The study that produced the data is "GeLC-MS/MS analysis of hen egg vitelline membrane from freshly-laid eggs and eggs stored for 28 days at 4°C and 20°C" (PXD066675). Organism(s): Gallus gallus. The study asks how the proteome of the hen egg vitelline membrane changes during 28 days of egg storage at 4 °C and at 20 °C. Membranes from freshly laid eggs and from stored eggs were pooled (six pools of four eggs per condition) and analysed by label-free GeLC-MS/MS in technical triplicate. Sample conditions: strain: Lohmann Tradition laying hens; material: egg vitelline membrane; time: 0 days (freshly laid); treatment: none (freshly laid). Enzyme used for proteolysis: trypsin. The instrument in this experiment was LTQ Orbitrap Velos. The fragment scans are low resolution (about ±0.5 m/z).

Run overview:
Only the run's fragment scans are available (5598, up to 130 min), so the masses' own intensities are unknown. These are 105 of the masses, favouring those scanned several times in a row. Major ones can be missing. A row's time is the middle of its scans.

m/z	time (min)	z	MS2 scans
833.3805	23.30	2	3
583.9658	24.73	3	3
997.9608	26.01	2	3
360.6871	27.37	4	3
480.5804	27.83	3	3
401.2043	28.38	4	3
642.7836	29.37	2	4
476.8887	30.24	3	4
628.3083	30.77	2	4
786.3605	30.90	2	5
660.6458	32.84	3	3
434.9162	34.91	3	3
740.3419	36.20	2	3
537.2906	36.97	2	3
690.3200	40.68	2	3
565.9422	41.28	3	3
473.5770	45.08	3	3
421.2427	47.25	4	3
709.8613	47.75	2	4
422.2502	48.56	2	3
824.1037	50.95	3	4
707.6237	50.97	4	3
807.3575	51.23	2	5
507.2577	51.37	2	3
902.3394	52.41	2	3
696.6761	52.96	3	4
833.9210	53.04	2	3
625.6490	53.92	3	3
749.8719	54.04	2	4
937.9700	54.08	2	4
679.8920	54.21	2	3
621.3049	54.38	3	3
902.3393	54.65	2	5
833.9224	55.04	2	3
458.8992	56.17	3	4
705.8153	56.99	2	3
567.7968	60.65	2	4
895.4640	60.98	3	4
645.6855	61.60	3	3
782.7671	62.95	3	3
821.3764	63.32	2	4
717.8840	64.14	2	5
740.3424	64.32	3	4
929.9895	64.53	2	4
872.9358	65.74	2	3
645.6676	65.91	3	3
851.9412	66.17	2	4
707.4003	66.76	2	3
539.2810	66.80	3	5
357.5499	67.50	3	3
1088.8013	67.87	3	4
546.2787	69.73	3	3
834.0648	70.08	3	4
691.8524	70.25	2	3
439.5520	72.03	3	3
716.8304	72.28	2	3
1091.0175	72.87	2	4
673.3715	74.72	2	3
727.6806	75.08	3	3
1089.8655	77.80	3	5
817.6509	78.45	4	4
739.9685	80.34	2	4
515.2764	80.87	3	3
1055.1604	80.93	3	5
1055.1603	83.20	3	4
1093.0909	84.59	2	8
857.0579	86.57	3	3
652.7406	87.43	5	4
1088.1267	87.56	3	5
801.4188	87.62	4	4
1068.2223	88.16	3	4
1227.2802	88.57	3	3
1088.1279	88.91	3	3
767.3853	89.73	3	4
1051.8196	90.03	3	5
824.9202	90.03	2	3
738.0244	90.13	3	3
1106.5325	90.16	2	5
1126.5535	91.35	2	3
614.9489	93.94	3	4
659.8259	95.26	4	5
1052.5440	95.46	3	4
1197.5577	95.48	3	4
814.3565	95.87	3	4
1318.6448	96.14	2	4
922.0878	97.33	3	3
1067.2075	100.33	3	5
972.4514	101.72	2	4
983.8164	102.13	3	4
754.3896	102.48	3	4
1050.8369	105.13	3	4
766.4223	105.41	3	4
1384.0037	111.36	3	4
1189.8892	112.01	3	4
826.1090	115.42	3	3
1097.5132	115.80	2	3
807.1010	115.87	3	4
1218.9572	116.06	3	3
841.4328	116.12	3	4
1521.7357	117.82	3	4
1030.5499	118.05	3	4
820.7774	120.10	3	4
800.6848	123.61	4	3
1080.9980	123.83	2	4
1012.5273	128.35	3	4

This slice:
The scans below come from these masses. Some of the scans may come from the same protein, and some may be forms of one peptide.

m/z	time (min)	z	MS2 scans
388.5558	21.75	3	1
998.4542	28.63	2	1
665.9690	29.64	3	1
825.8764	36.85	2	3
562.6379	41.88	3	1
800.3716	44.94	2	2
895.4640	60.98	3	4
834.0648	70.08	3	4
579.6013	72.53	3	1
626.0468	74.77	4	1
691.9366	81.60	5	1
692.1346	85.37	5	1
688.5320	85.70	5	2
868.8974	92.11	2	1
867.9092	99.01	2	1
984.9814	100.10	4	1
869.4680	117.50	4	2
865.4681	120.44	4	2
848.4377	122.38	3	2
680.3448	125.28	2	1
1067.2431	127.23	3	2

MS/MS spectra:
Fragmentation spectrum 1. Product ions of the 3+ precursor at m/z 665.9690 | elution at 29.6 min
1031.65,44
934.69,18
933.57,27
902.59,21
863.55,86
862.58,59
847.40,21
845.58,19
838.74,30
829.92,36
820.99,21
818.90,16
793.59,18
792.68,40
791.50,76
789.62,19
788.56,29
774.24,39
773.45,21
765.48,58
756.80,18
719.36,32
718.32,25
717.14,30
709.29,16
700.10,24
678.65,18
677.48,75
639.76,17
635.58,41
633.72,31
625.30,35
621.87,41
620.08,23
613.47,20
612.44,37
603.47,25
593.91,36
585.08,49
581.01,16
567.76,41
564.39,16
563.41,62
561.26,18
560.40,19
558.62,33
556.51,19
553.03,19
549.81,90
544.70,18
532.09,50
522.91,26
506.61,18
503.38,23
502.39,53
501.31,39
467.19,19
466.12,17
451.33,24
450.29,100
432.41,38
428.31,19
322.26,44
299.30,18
Putative IDs: {"SEKSQ[Deamidated]GGGDDTAANNIQFR": "90%"}
Source protein: Vitelline membrane outer layer protein 1 (VMO1, P41366)
Marked peaks: 322.26 -> y(2) | 450.29 -> y(3) | 451.33 -> y(3) isotope | 563.41 -> y(4) | 564.39 -> y(4) isotope | 567.76 -> b(12)++ | 603.47 -> b(13)++ | 677.48 -> y(5) | 678.65 -> y(5) isotope | 773.45 -> y(6)-H2O | 774.24 -> b(16)++ | 791.50 -> y(6) | 792.68 -> y(6) isotope | 847.40 -> b(9) | 862.58 -> y(7) | 902.59 -> b(18)-H2O++ | 933.57 -> y(8) | 934.69 -> y(8) isotope

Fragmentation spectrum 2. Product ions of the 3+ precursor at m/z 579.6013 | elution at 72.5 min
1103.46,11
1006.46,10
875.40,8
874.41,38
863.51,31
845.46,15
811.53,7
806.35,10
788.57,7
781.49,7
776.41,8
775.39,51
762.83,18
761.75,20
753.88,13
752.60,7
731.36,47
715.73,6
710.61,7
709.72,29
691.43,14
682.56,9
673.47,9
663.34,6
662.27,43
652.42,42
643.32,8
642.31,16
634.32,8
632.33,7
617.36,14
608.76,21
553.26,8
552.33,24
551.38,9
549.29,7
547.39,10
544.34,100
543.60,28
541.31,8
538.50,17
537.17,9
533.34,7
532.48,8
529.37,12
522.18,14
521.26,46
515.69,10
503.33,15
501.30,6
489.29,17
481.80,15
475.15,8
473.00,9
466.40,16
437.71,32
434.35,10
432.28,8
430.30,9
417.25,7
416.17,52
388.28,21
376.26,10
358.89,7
Putative IDs: {"C[Carbamidomethyl]SDEAVLVGDGLSW[Oxidation]GR": "70%"}
Source protein: Vitelline membrane outer layer protein 1 (VMO1, P41366), if the peptide is right
Marked peaks: 416.17 -> y(3)-H2O | 432.28 -> y(8)++ | 434.35 -> y(3) | 437.71 -> b(8)++ | 466.40 -> b(9)++ | 481.80 -> y(9)++ | 521.26 -> y(4) | 522.18 -> y(4) isotope | 538.50 -> y(10)++ | 552.33 -> b(11)++ | 608.76 -> b(12)++ | 617.36 -> y(5)-NH3 | 634.32 -> y(5) | 652.42 -> b(13)++ | 662.27 -> b(6) | 663.34 -> b(6) isotope | 691.43 -> y(6) | 775.39 -> b(7) | 776.41 -> b(7) isotope | 806.35 -> y(7) | 845.46 -> y(8)-H2O | 863.51 -> y(8) | 874.41 -> b(8) | 875.40 -> b(8) isotope | 1103.46 -> b(11)

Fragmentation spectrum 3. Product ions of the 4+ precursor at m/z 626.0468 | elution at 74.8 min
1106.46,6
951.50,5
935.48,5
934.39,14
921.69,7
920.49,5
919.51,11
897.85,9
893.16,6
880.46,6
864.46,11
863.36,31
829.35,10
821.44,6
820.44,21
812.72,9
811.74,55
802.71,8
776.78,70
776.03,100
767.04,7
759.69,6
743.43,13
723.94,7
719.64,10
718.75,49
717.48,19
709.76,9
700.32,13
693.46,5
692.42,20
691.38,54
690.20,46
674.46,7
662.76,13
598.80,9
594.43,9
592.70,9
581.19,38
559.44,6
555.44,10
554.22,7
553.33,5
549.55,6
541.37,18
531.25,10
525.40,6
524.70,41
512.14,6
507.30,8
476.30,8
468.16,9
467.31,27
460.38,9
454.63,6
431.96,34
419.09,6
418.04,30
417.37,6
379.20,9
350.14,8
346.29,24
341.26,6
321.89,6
Putative IDs: {"QFC[Carbamidomethyl]HSGYAN[Deamidated]GFALKVEPSQFGR": "70%"}
Source protein: Vitelline membrane outer layer protein 1 (VMO1, P41366), if the peptide is right
Marked peaks: 346.29 -> y(6)++ | 379.20 -> y(3) | 460.38 -> y(8)++ or y(12)+++ | 476.30 -> b(8)++ | 507.30 -> y(4) | 524.70 -> y(9)++ or b(9)-H2O++ | 541.37 -> y(15)+++ | 581.19 -> y(10)++ | 594.43 -> y(5) | 690.20 -> y(12)++ | 691.38 -> y(6) | 692.42 -> y(6) isotope | 700.32 -> b(6)-NH3 | 717.48 -> b(6) | 718.75 -> y(13)++ | 767.04 -> y(14)-H2O++ | 776.03 -> y(14)++ | 776.78 -> b(21)+++ | 811.74 -> y(15)++ | 820.44 -> y(7) | 821.44 -> y(7) isotope | 863.36 -> b(7)-NH3 | 864.46 -> b(7)-NH3 isotope | 880.46 -> b(7) | 893.16 -> y(16)++ | 919.51 -> y(8) | 920.49 -> y(8) isotope | 921.69 -> y(17)++ | 934.39 -> b(8)-NH3 | 935.48 -> b(8)-NH3 isotope | 951.50 -> b(8) | 1106.46 -> b(10)-NH3

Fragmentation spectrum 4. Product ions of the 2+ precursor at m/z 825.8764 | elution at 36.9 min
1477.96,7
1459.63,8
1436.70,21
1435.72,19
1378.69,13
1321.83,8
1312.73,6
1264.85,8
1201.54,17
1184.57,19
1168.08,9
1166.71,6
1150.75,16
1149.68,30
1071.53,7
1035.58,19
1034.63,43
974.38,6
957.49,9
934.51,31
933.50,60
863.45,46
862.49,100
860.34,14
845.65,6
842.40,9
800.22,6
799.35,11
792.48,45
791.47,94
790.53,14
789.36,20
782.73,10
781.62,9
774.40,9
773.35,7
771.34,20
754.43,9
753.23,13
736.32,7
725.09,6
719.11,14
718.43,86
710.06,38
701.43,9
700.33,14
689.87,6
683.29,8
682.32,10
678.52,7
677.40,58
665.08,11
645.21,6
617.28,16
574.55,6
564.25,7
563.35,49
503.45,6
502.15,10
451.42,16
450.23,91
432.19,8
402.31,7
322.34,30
Against scan 1, the neutral mass is about 345.15 Da lighter. Shared peaks include that scan's y(2), y(3), y(4), y(5), y(6), y(7) and y(8). Moved by the same mass: scan 1's b(9) to 502.15 (b(6) here).
Putative IDs: {"SQGGGDDTAANNIQFR": "99%"}
Source protein: Vitelline membrane outer layer protein 1 (VMO1, P41366)
Marked peaks: 322.34 -> y(2) | 432.19 -> y(3)-H2O | 450.23 -> y(3) | 451.42 -> y(3) isotope | 502.15 -> b(6) | 563.35 -> y(4) | 564.25 -> y(4) isotope | 617.28 -> b(7) | 677.40 -> y(5) | 678.52 -> y(5) isotope | 689.87 -> y(13)++ | 700.33 -> b(8)-H2O | 718.43 -> y(14)++ or b(8) | 771.34 -> b(9)-H2O | 774.40 -> y(6)-NH3 | 782.73 -> y(15)++ | 789.36 -> b(9) | 791.47 -> y(6) | 792.48 -> y(6) isotope | 842.40 -> b(10)-H2O | 860.34 -> b(10) | 862.49 -> y(7) | 863.45 -> y(7) isotope | 933.50 -> y(8) | 934.51 -> y(8) isotope | 957.49 -> b(11)-NH3 | 974.38 -> b(11) | 1034.63 -> y(9) | 1035.58 -> y(9) isotope | 1071.53 -> b(12)-NH3 | 1149.68 -> y(10) | 1150.75 -> y(10) isotope | 1184.57 -> b(13)-NH3 | 1201.54 -> b(13) | 1312.73 -> b(14)-NH3 | 1378.69 -> y(13) | 1435.72 -> y(14) | 1459.63 -> b(15)-NH3

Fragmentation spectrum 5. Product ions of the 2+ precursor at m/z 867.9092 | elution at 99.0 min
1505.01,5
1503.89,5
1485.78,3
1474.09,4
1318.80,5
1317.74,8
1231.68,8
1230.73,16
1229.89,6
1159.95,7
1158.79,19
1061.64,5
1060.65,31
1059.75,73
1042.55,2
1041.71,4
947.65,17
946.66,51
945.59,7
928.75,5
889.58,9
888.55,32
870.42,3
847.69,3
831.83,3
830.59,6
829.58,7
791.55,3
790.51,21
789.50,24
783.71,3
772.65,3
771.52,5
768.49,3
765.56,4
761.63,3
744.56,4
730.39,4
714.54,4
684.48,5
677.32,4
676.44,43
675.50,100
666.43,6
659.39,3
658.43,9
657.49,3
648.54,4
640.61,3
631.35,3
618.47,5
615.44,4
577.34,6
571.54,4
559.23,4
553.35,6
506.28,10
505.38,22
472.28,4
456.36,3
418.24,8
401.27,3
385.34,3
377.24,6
Putative IDs: {"C[Propionamide]SDEAVLVGDGLSWGR": "70%"}
Source protein: Vitelline membrane outer layer protein 1 (VMO1, P41366), if the peptide is right
Marked peaks: 377.24 -> b(3) | 401.27 -> y(3)-NH3 | 418.24 -> y(3) | 505.38 -> y(4) | 506.28 -> b(4) | 559.23 -> b(5)-H2O | 577.34 -> b(5) | 615.44 -> y(12)++ | 618.47 -> y(5) | 648.54 -> a(6) | 657.49 -> y(6)-H2O | 658.43 -> b(6)-H2O or y(6)-NH3 | 675.50 -> y(6) | 761.63 -> a(7) | 771.52 -> b(7)-H2O | 772.65 -> b(7)-H2O isotope | 789.50 -> b(7) | 790.51 -> y(7) | 791.55 -> y(7) isotope | 829.58 -> y(8)-H2O | 847.69 -> y(8) | 888.55 -> b(8) | 889.58 -> b(8) isotope | 945.59 -> b(9) | 946.66 -> y(9) | 947.65 -> y(9) isotope | 1041.71 -> y(10)-H2O | 1059.75 -> y(10) | 1158.79 -> y(11) | 1159.95 -> y(11) isotope | 1229.89 -> y(12) | 1230.73 -> b(12) | 1231.68 -> b(12) isotope | 1317.74 -> b(13) | 1318.80 -> b(13) isotope | 1485.78 -> b(14)-H2O | 1503.89 -> b(14) | 1505.01 -> b(14) isotope

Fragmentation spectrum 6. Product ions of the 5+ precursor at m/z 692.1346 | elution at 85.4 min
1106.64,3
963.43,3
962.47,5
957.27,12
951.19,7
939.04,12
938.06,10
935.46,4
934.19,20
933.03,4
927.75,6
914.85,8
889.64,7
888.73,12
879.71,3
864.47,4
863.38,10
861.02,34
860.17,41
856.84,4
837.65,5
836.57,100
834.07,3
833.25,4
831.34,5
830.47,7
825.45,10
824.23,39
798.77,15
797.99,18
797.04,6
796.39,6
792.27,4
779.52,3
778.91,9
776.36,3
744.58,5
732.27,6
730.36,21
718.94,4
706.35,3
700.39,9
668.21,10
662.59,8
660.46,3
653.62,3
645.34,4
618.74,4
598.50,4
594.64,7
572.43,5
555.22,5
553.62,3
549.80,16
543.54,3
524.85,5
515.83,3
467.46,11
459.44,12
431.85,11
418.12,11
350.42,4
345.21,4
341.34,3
Putative IDs: {"QFC[Carbamidomethyl]HSGYAN[Deamidated]GFALKVEPSQFGRDDTALNGIR": "55%", "QFC[Carbamidomethyl]HSGYANGFALKVEPSQ[Deamidated]FGRDDTALNGIR": "5%"}
Too few site-determining ions to place the modification firmly.
Source protein: Vitelline membrane outer layer protein 1 (VMO1, P41366), if the peptide is right
Marked peaks, taking the likeliest candidate: 345.21 -> y(3) | 418.12 -> b(3)-H2O | 459.44 -> y(4) | 549.80 -> y(15)+++ | 572.43 -> y(5) | 744.58 -> y(7) | 778.91 -> y(21)+++ | 797.99 -> y(22)+++ | 824.23 -> y(15)++ | 836.57 -> y(23)+++ | 860.17 -> y(24)+++ | 863.38 -> b(7)-NH3 | 864.47 -> b(7)-NH3 isotope | 888.73 -> y(16)++ | 938.06 -> y(17)++ | 939.04 -> b(25)+++

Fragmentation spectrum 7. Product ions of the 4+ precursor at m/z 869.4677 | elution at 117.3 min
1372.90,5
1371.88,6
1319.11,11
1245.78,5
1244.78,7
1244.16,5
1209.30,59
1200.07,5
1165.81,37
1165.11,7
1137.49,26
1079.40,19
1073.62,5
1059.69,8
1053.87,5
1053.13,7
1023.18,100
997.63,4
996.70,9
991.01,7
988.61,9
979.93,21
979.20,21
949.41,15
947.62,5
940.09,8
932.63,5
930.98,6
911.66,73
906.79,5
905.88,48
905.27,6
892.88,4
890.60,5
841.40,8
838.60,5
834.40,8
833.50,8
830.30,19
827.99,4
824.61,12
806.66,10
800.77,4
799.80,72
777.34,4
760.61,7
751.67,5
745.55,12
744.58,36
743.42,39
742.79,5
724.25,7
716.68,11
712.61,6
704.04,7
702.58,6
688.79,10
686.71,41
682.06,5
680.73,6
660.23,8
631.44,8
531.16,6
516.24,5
Putative IDs: {"MKILELPYASGDLSM[Oxidation]LVLLPDEVSGLERIEK": "85%"}
Source protein: Ovalbumin-related protein Y (SERPINB14B, P01014)
Marked peaks: 686.71 -> y(12)++ | 716.68 -> b(13)++ | 799.80 -> y(14)++ | 824.61 -> b(15)-H2O++ | 833.50 -> b(15)++ | 905.88 -> y(16)++ | 979.20 -> y(17)++ | 988.61 -> b(8) | 1059.69 -> b(9) | 1079.40 -> y(19)++ | 1165.11 -> y(21)++ | 1244.16 -> y(23)++ | 1371.88 -> y(12) | 1372.90 -> y(12) isotope

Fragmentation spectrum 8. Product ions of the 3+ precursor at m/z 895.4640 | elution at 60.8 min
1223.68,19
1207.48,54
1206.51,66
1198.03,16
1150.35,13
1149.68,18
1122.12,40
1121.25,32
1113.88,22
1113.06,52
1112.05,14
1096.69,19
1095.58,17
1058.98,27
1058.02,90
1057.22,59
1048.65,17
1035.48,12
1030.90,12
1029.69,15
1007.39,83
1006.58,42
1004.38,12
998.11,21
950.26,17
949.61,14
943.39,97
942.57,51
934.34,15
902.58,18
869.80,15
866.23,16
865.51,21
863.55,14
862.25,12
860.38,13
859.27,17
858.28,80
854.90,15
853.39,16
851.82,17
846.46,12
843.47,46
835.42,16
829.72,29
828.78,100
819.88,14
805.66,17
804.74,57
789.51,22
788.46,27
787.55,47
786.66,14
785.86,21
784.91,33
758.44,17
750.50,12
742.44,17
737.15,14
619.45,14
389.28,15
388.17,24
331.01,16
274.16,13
Putative IDs: {"IC[Carbamidomethyl]GLQTKVESPQGLRDDTALNNVR": "99%"}
Source protein: Vitelline membrane outer layer protein 1 (VMO1, P41366)
Marked peaks: 274.16 -> y(2) or b(2) | 331.01 -> b(3) | 388.17 -> y(3) | 784.91 -> y(14)++ | 787.55 -> y(7) | 788.46 -> y(7) isotope | 804.74 -> y(22)+++ or b(22)+++ | 828.78 -> y(15)++ | 902.58 -> y(8) | 942.57 -> y(17)++ | 949.61 -> b(17)++ | 1006.58 -> y(18)++ | 1029.69 -> b(9) | 1035.48 -> b(19)++ | 1057.22 -> y(19)++ | 1121.25 -> y(20)++ | 1206.51 -> y(22)++ or b(22)++

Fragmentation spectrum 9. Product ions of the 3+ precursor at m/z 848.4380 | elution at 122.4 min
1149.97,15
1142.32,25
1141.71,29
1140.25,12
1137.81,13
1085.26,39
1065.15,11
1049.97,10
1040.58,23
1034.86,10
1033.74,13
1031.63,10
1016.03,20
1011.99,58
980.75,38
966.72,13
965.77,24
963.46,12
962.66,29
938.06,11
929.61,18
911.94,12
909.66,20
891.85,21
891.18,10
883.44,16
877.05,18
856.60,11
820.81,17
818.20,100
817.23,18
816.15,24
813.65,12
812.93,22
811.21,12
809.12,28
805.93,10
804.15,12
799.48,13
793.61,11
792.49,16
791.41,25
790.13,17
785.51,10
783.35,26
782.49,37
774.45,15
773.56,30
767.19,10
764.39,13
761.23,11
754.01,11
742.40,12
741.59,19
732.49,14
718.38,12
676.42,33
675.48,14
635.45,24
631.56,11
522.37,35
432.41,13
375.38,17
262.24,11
Putative IDs: {"FVSISDLFAPTDLGTESQIFISR": "90%"}
Source protein: Rab GDP dissociation inhibitor (GDI1, A0A8V0XWE1)
Marked peaks: 262.24 -> y(2) | 375.38 -> y(3) | 522.37 -> y(4) | 635.45 -> y(5) | 732.49 -> b(14)++ | 782.49 -> y(14)++ | 818.20 -> y(15)++ | 891.18 -> b(17)++ | 891.85 -> y(16)++ | 909.66 -> b(8) | 962.66 -> b(9)-H2O or y(8)-NH3 | 980.75 -> b(9) | 1011.99 -> b(19)++ | 1085.26 -> b(20)++ | 1137.81 -> y(10) | 1141.71 -> b(21)++

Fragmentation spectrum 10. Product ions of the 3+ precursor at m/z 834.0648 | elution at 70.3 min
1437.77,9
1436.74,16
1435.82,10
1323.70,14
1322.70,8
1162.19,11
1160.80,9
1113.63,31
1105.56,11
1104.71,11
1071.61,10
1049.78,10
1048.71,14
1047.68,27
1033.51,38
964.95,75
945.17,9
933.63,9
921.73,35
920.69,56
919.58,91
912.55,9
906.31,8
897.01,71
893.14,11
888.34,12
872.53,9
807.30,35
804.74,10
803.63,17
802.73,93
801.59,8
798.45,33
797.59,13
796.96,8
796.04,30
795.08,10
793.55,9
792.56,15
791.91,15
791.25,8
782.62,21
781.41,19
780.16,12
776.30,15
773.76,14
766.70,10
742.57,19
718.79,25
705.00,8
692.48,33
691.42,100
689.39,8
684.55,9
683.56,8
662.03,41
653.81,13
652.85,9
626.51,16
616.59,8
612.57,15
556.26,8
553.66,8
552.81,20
Putative IDs: {"QFC[Carbamidomethyl]HSGYANGFALKVEPSQFGR": "90%"}
Source protein: Vitelline membrane outer layer protein 1 (VMO1, P41366)
Marked peaks: 556.26 -> b(4)-NH3 | 616.59 -> y(11)++ | 626.51 -> b(11)-H2O++ | 662.03 -> b(12)-H2O++ | 689.39 -> y(19)+++ or a(6) | 691.42 -> y(6) | 692.48 -> y(6) isotope | 718.79 -> y(13)++ or b(13)-H2O++ | 742.57 -> y(20)+++ | 776.30 -> b(21)+++ | 782.62 -> b(14)-H2O++ | 919.58 -> y(8) | 920.69 -> y(8) isotope | 945.17 -> b(17)-H2O++ | 964.95 -> y(18)++ | 1033.51 -> y(19)++ | 1047.68 -> y(9) | 1048.71 -> y(9) isotope | 1105.56 -> b(10)-NH3 | 1160.80 -> y(10) | 1435.82 -> y(13)

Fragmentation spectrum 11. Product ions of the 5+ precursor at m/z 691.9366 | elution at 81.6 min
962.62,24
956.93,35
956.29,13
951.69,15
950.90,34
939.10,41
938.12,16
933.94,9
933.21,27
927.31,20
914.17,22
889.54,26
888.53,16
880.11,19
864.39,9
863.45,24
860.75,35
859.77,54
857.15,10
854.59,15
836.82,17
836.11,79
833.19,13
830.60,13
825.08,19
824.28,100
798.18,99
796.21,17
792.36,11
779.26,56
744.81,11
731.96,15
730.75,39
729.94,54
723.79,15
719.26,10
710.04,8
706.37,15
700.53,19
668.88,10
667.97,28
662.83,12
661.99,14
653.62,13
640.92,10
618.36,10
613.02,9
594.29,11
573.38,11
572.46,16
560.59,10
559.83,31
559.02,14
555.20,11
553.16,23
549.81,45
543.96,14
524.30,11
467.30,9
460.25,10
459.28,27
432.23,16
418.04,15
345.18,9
Putative IDs: {"QFC[Carbamidomethyl]HSGYANGFALKVEPSQFGRDDTALNGIR": "99%"}
Source protein: Vitelline membrane outer layer protein 1 (VMO1, P41366)
Marked peaks: 345.18 -> y(3) | 418.04 -> b(3)-H2O | 459.28 -> y(4) | 460.25 -> y(4) isotope | 549.81 -> y(15)+++ | 572.46 -> y(5) | 729.94 -> y(20)+++ | 824.28 -> y(15)++ | 836.11 -> y(23)+++ | 859.77 -> y(24)+++ or y(8) | 888.53 -> y(16)++ | 938.12 -> y(17)++

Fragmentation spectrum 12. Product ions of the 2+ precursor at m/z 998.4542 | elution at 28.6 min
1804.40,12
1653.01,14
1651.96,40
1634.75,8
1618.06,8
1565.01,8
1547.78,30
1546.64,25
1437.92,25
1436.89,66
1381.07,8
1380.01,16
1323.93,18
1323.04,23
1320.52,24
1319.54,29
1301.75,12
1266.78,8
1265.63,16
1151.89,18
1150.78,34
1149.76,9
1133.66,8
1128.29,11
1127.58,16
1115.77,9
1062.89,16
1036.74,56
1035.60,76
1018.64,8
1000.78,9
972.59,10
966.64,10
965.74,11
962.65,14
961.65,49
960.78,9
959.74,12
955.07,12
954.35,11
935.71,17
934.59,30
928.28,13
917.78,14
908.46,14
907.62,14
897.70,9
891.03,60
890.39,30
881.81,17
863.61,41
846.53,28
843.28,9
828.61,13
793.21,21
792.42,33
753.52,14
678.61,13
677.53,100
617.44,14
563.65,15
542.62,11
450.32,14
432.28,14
The same neutral mass as scan 1, in a different charge state. A modification may sit on another residue here, which would move the fragments between the two sites. Recurring here: scan 1's y(3), y(4) and y(5).
Putative IDs: {"SEKSQGGGDDTAAN[Deamidated]NIQFR": "95%"}
Source protein: Vitelline membrane outer layer protein 1 (VMO1, P41366)
Marked peaks: 432.28 -> b(4) | 450.32 -> y(3) | 563.65 -> y(4) | 617.44 -> b(6) | 677.53 -> y(5) | 678.61 -> y(5) isotope | 792.42 -> y(6) | 828.61 -> b(9)-H2O | 846.53 -> b(9) | 863.61 -> y(7) | 890.39 -> y(17)++ | 934.59 -> y(8) | 935.71 -> y(8) isotope | 955.07 -> y(18)++ | 961.65 -> b(10) | 962.65 -> b(10) isotope | 1018.64 -> y(9)-NH3 | 1035.60 -> y(9) | 1036.74 -> y(9) isotope | 1133.66 -> b(12) | 1150.78 -> y(10) | 1151.89 -> y(10) isotope | 1265.63 -> y(11) | 1266.78 -> y(11) isotope | 1301.75 -> b(14)-H2O | 1319.54 -> b(14) | 1320.52 -> b(14) isotope | 1380.01 -> y(13) | 1381.07 -> y(13) isotope | 1436.89 -> y(14) | 1437.92 -> y(14) isotope | 1546.64 -> b(16) | 1565.01 -> y(15) | 1651.96 -> y(16) | 1653.01 -> y(16) isotope

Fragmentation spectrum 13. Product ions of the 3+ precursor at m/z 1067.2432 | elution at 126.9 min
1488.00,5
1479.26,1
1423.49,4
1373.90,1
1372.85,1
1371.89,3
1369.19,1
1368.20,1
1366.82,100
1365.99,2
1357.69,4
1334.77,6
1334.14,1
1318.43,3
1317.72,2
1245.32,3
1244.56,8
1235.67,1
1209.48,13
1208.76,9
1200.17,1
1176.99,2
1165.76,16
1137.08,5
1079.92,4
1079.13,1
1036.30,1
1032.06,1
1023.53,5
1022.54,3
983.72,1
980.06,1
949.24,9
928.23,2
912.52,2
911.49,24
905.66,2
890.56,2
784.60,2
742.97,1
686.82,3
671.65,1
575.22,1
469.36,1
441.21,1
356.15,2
Putative IDs: {"ILELPYASGDLSMLVLLPDEVSGLERIEK": "90%"}
Source protein: Ovalbumin-related protein Y (SERPINB14B, P01014)
Marked peaks: 911.49 -> y(25)+++ | 949.24 -> y(26)+++ | 1317.72 -> y(24)++ | 1371.89 -> y(12) | 1372.85 -> y(12) isotope

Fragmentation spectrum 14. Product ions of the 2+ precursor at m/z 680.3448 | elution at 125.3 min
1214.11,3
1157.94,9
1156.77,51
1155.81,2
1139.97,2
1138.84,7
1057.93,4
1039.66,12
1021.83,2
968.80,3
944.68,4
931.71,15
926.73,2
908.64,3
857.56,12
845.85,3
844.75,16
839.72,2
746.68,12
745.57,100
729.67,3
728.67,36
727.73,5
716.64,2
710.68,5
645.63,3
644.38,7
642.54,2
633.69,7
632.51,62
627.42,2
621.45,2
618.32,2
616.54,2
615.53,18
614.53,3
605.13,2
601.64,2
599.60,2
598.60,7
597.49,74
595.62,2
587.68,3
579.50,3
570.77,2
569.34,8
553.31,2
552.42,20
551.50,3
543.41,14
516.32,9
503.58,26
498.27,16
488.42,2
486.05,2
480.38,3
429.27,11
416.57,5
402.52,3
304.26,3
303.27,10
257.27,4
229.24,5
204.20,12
Putative IDs: {"C[Pyro-carbamidomethyl]LDGSVIESLVGK": "75%"}
Source protein: Vitelline membrane outer layer protein 1 (VMO1, P41366), if the peptide is right
Marked peaks: 204.20 -> y(2) | 229.24 -> a(2) | 257.27 -> b(2) | 303.27 -> y(3) | 416.57 -> y(4) | 429.27 -> b(4) | 488.42 -> a(5) | 498.27 -> b(5)-H2O | 503.58 -> y(5) | 516.32 -> b(5) | 543.41 -> y(11)-H2O++ | 552.42 -> y(11)++ | 597.49 -> b(6)-H2O | 598.60 -> b(6)-H2O isotope | 614.53 -> y(6)-H2O | 615.53 -> b(6) or y(6)-NH3 | 632.51 -> y(6) | 633.69 -> y(6) isotope | 727.73 -> y(7)-H2O | 728.67 -> b(7) | 729.67 -> b(7) isotope | 745.57 -> y(7) | 746.68 -> y(7) isotope | 844.75 -> y(8) | 845.85 -> y(8) isotope | 857.56 -> b(8) | 931.71 -> y(9) | 944.68 -> b(9) | 1039.66 -> b(10)-H2O | 1138.84 -> b(11)-H2O | 1139.97 -> b(11)-H2O isotope | 1156.77 -> b(11) | 1157.94 -> b(11) isotope

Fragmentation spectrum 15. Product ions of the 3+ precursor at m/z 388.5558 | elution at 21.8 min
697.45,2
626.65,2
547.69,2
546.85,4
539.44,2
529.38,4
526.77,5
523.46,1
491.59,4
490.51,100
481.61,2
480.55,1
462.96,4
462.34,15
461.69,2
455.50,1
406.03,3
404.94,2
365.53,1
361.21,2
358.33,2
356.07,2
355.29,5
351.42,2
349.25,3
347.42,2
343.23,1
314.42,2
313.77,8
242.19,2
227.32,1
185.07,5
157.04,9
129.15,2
Putative IDs: {"ALGNVGHPASIK": "99%"}
Source protein: Vitellogenin-1 (VTG1, P87498)
Marked peaks: 129.15 -> y(1)-H2O | 157.04 -> a(2) | 185.07 -> b(2) | 355.29 -> y(7)++ | 490.51 -> y(10)++ | 546.85 -> y(11)++

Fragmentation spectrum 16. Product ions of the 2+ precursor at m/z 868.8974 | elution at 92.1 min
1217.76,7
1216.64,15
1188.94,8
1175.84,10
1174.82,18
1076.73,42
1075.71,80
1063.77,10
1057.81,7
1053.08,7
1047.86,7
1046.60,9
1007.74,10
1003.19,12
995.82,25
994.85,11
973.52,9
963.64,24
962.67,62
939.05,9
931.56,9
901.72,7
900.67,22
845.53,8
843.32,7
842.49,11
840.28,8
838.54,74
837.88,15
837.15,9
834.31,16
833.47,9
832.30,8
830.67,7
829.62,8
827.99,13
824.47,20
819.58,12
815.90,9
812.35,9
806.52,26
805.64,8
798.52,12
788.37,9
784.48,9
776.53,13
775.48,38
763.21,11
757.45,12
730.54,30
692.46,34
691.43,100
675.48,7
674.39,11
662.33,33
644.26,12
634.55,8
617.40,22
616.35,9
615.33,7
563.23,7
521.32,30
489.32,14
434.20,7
Putative IDs: {"C[Carbamidomethyl]SDEAVLVGDGLSW[Oxidation]GR": "70%"}
Source protein: Vitelline membrane outer layer protein 1 (VMO1, P41366), if the peptide is right
Marked peaks: 434.20 -> y(3) | 521.32 -> y(4) | 563.23 -> b(5) | 617.40 -> y(5)-NH3 | 634.55 -> y(5) | 662.33 -> b(6) | 691.43 -> y(6) | 692.46 -> y(6) isotope | 757.45 -> b(7)-H2O | 775.48 -> b(7) | 776.53 -> b(7) isotope | 806.52 -> y(7) | 845.53 -> y(8)-H2O | 931.56 -> b(9) | 962.67 -> y(9) | 963.64 -> y(9) isotope | 1046.60 -> b(10) | 1057.81 -> y(10)-H2O | 1075.71 -> y(10) | 1076.73 -> y(10) isotope | 1174.82 -> y(11) | 1175.84 -> y(11) isotope | 1216.64 -> b(12) | 1217.76 -> b(12) isotope

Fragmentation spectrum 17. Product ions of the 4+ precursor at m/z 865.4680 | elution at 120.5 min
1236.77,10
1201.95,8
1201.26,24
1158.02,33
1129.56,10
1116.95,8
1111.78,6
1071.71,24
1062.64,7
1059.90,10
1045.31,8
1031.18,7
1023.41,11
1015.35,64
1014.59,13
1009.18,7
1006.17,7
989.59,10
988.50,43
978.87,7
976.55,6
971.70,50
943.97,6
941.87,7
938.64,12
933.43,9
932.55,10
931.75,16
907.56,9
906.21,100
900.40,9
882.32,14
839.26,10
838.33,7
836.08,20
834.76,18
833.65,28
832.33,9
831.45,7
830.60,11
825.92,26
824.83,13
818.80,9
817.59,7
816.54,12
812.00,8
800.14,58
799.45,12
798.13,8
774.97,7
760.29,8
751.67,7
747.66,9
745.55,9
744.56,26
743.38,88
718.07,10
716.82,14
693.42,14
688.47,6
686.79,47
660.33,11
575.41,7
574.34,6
Relative to scan 7, this peptide measures about 16.00 Da lighter. The peaks in common include scan 7's b(9), b(13)++ and y(12)++.
Putative IDs: {"MKILELPYASGDLSMLVLLPDEVSGLERIEK": "90%"}
Source protein: Ovalbumin-related protein Y (SERPINB14B, P01014)
Marked peaks: 660.33 -> b(12)++ | 686.79 -> y(12)++ | 716.82 -> b(13)++ | 743.38 -> y(13)++ | 760.29 -> b(14)++ | 882.32 -> b(16)++ | 931.75 -> y(8) or b(17)++ | 988.50 -> b(18)++ | 1014.59 -> y(18)++ | 1059.90 -> b(9)

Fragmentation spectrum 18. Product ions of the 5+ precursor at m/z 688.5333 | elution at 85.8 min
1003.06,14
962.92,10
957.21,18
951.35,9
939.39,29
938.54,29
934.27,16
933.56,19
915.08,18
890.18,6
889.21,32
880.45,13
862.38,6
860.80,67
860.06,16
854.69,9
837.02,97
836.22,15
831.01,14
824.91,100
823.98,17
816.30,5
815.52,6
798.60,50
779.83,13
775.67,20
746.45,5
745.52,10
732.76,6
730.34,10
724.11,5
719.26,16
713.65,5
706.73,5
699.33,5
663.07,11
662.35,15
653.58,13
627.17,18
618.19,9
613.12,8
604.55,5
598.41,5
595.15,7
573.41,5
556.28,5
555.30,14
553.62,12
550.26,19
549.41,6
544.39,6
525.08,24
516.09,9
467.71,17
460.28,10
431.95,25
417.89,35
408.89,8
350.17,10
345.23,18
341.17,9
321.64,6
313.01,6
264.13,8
Putative IDs: {"[Gln->pyro-Glu]-QFC[Carbamidomethyl]HSGYANGFALKVEPSQFGRDDTALNGIR": "98%"}
Source protein: Vitelline membrane outer layer protein 1 (VMO1, P41366)
Marked peaks: 345.23 -> y(3) | 467.71 -> b(8)++ | 555.30 -> y(5)-NH3 or b(15)+++ | 775.67 -> y(14)++ | 860.80 -> b(23)+++ | 934.27 -> b(8)

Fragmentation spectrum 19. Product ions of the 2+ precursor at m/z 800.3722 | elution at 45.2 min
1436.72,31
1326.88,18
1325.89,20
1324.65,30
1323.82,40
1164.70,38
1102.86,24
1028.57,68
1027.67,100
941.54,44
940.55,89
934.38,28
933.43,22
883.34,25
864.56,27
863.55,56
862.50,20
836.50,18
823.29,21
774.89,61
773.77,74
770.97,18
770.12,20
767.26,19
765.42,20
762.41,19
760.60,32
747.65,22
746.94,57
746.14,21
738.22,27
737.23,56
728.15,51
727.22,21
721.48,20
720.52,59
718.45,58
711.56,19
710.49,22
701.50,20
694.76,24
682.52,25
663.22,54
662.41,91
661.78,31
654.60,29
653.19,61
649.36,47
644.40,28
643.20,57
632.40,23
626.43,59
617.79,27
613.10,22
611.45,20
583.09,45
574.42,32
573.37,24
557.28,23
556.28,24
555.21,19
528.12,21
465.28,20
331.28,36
Putative IDs: {"QFC[Carbamidomethyl]HSGYANGFALK": "99%"}
Source protein: Vitelline membrane outer layer protein 1 (VMO1, P41366)
Marked peaks: 331.28 -> y(3) | 555.21 -> b(4)-H2O | 556.28 -> b(4)-NH3 | 573.37 -> b(4) | 583.09 -> y(11)++ | 632.40 -> y(6)-NH3 or a(5) | 649.36 -> y(6) | 720.52 -> y(7) | 721.48 -> y(7) isotope | 862.50 -> b(7)-H2O | 933.43 -> b(8)-H2O | 934.38 -> b(8)-NH3 | 940.55 -> y(9) | 941.54 -> y(9) isotope | 1027.67 -> y(10) | 1028.57 -> y(10) isotope | 1164.70 -> y(11) | 1324.65 -> y(12) | 1436.72 -> b(13)-NH3

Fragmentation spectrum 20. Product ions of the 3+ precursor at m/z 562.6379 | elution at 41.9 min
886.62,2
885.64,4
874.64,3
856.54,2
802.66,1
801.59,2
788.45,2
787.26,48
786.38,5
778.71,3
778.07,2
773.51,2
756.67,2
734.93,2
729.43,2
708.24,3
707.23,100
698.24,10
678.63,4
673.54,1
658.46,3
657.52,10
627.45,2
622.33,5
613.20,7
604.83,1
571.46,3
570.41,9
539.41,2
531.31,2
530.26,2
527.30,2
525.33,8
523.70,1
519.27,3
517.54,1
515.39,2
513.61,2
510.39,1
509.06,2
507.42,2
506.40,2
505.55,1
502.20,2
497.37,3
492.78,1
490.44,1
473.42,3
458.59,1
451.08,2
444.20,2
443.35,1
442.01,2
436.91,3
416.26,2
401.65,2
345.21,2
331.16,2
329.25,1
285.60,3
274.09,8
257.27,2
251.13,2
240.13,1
Putative IDs: {"IC[Carbamidomethyl]GLQTKVESPQGLR": "99%"}
Source protein: Vitelline membrane outer layer protein 1 (VMO1, P41366)
Marked peaks: 274.09 -> b(2) | 331.16 -> b(3) | 444.20 -> b(4) | 451.08 -> b(8)++ | 473.42 -> y(4) | 515.39 -> b(9)++ | 570.41 -> y(5) | 571.46 -> y(5) isotope | 657.52 -> y(6) | 658.46 -> y(6) isotope | 678.63 -> y(12)++ | 698.24 -> y(13)-H2O++ | 707.23 -> y(13)++ | 786.38 -> y(7) | 787.26 -> y(14)++ | 801.59 -> b(7) | 802.66 -> b(7) isotope | 885.64 -> y(8) | 886.62 -> y(8) isotope

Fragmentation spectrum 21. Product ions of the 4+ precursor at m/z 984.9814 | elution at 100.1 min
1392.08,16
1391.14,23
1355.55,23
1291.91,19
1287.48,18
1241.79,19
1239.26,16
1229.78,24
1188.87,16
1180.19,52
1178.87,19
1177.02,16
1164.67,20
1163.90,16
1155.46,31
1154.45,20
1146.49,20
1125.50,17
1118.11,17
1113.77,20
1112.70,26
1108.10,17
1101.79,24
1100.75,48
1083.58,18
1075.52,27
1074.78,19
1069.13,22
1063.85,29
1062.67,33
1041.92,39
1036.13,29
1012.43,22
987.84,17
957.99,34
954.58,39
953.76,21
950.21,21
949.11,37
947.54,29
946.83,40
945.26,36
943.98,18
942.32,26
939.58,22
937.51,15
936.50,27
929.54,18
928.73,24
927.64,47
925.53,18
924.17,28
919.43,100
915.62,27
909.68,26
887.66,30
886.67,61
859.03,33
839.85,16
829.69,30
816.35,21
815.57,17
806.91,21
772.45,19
Putative IDs: {"YTHNEAVITQAEVEEVHQFTPFHEITGGNAIVEAR": "95%"}
Source protein: Vitellogenin-1 (VTG1, P87498)
Marked peaks: 772.45 -> y(7) | 815.57 -> b(7) | 829.69 -> y(8) | 886.67 -> y(9) | 887.66 -> y(9) isotope | 927.64 -> y(25)+++ | 946.83 -> b(24)+++ | 987.84 -> y(10) | 1041.92 -> y(28)+++ | 1062.67 -> y(19)++ | 1100.75 -> y(11) | 1101.79 -> y(11) isotope | 1155.46 -> b(31)+++ or b(20)-H2O++ | 1177.02 -> y(21)++ | 1229.78 -> y(12) | 1355.55 -> y(24)++ | 1391.14 -> y(25)++

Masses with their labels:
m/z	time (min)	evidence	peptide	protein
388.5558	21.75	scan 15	ALGNVGHPASIK	VTG1
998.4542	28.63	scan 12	SEKSQGGGDDTAAN[Deamidated]NIQFR	VMO1
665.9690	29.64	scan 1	SEKSQ[Deamidated]GGGDDTAANNIQFR	VMO1
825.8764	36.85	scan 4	SQGGGDDTAANNIQFR	VMO1
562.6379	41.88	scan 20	IC[Carbamidomethyl]GLQTKVESPQGLR	VMO1
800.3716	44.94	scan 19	QFC[Carbamidomethyl]HSGYANGFALK	VMO1
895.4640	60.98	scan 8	IC[Carbamidomethyl]GLQTKVESPQGLRDDTALNNVR	VMO1
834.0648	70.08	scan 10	QFC[Carbamidomethyl]HSGYANGFALKVEPSQFGR	VMO1
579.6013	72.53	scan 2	C[Carbamidomethyl]SDEAVLVGDGLSW[Oxidation]GR (uncertain)	VMO1, if the peptide is right
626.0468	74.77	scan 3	QFC[Carbamidomethyl]HSGYAN[Deamidated]GFALKVEPSQFGR (uncertain)	VMO1, if the peptide is right
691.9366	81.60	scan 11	QFC[Carbamidomethyl]HSGYANGFALKVEPSQFGRDDTALNGIR	VMO1
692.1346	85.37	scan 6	QFC[Carbamidomethyl]HSGYAN[Deamidated]GFALKVEPSQFGRDDTALNGIR (uncertain)	VMO1, if the peptide is right
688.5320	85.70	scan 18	[Gln->pyro-Glu]-QFC[Carbamidomethyl]HSGYANGFALKVEPSQFGRDDTALNGIR	VMO1
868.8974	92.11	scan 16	C[Carbamidomethyl]SDEAVLVGDGLSW[Oxidation]GR (uncertain)	VMO1, if the peptide is right
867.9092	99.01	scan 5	C[Propionamide]SDEAVLVGDGLSWGR (uncertain)	VMO1, if the peptide is right
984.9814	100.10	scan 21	YTHNEAVITQAEVEEVHQFTPFHEITGGNAIVEAR	VTG1
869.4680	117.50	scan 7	MKILELPYASGDLSM[Oxidation]LVLLPDEVSGLERIEK	SERPINB14B
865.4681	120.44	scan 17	MKILELPYASGDLSMLVLLPDEVSGLERIEK	SERPINB14B
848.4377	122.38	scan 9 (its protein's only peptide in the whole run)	FVSISDLFAPTDLGTESQIFISR	GDI1 (rests on one peptide)
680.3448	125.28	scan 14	C[Pyro-carbamidomethyl]LDGSVIESLVGK (uncertain)	VMO1, if the peptide is right
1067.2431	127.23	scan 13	ILELPYASGDLSMLVLLPDEVSGLERIEK	SERPINB14B

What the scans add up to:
- Scans 1, 4, 8, 10, 11, 12, 18, 19 and 20: 7 peptides of Vitelline membrane outer layer protein 1 (VMO1, P41366). These scans cover residues 44-74, 111-129 and 155-178 of its 183 residues. Scans 2, 3, 5, 6, 14 and 16 may belong here too.
- Scans 7, 13 and 17: 2 peptides of Ovalbumin-related protein Y (SERPINB14B, P01014). These scans cover residues 228-258 of its 388 residues.
- Scans 15 and 21: 2 peptides of Vitellogenin-1 (VTG1, P87498). These scans cover residues 226-260 and 483-494 of its 1912 residues.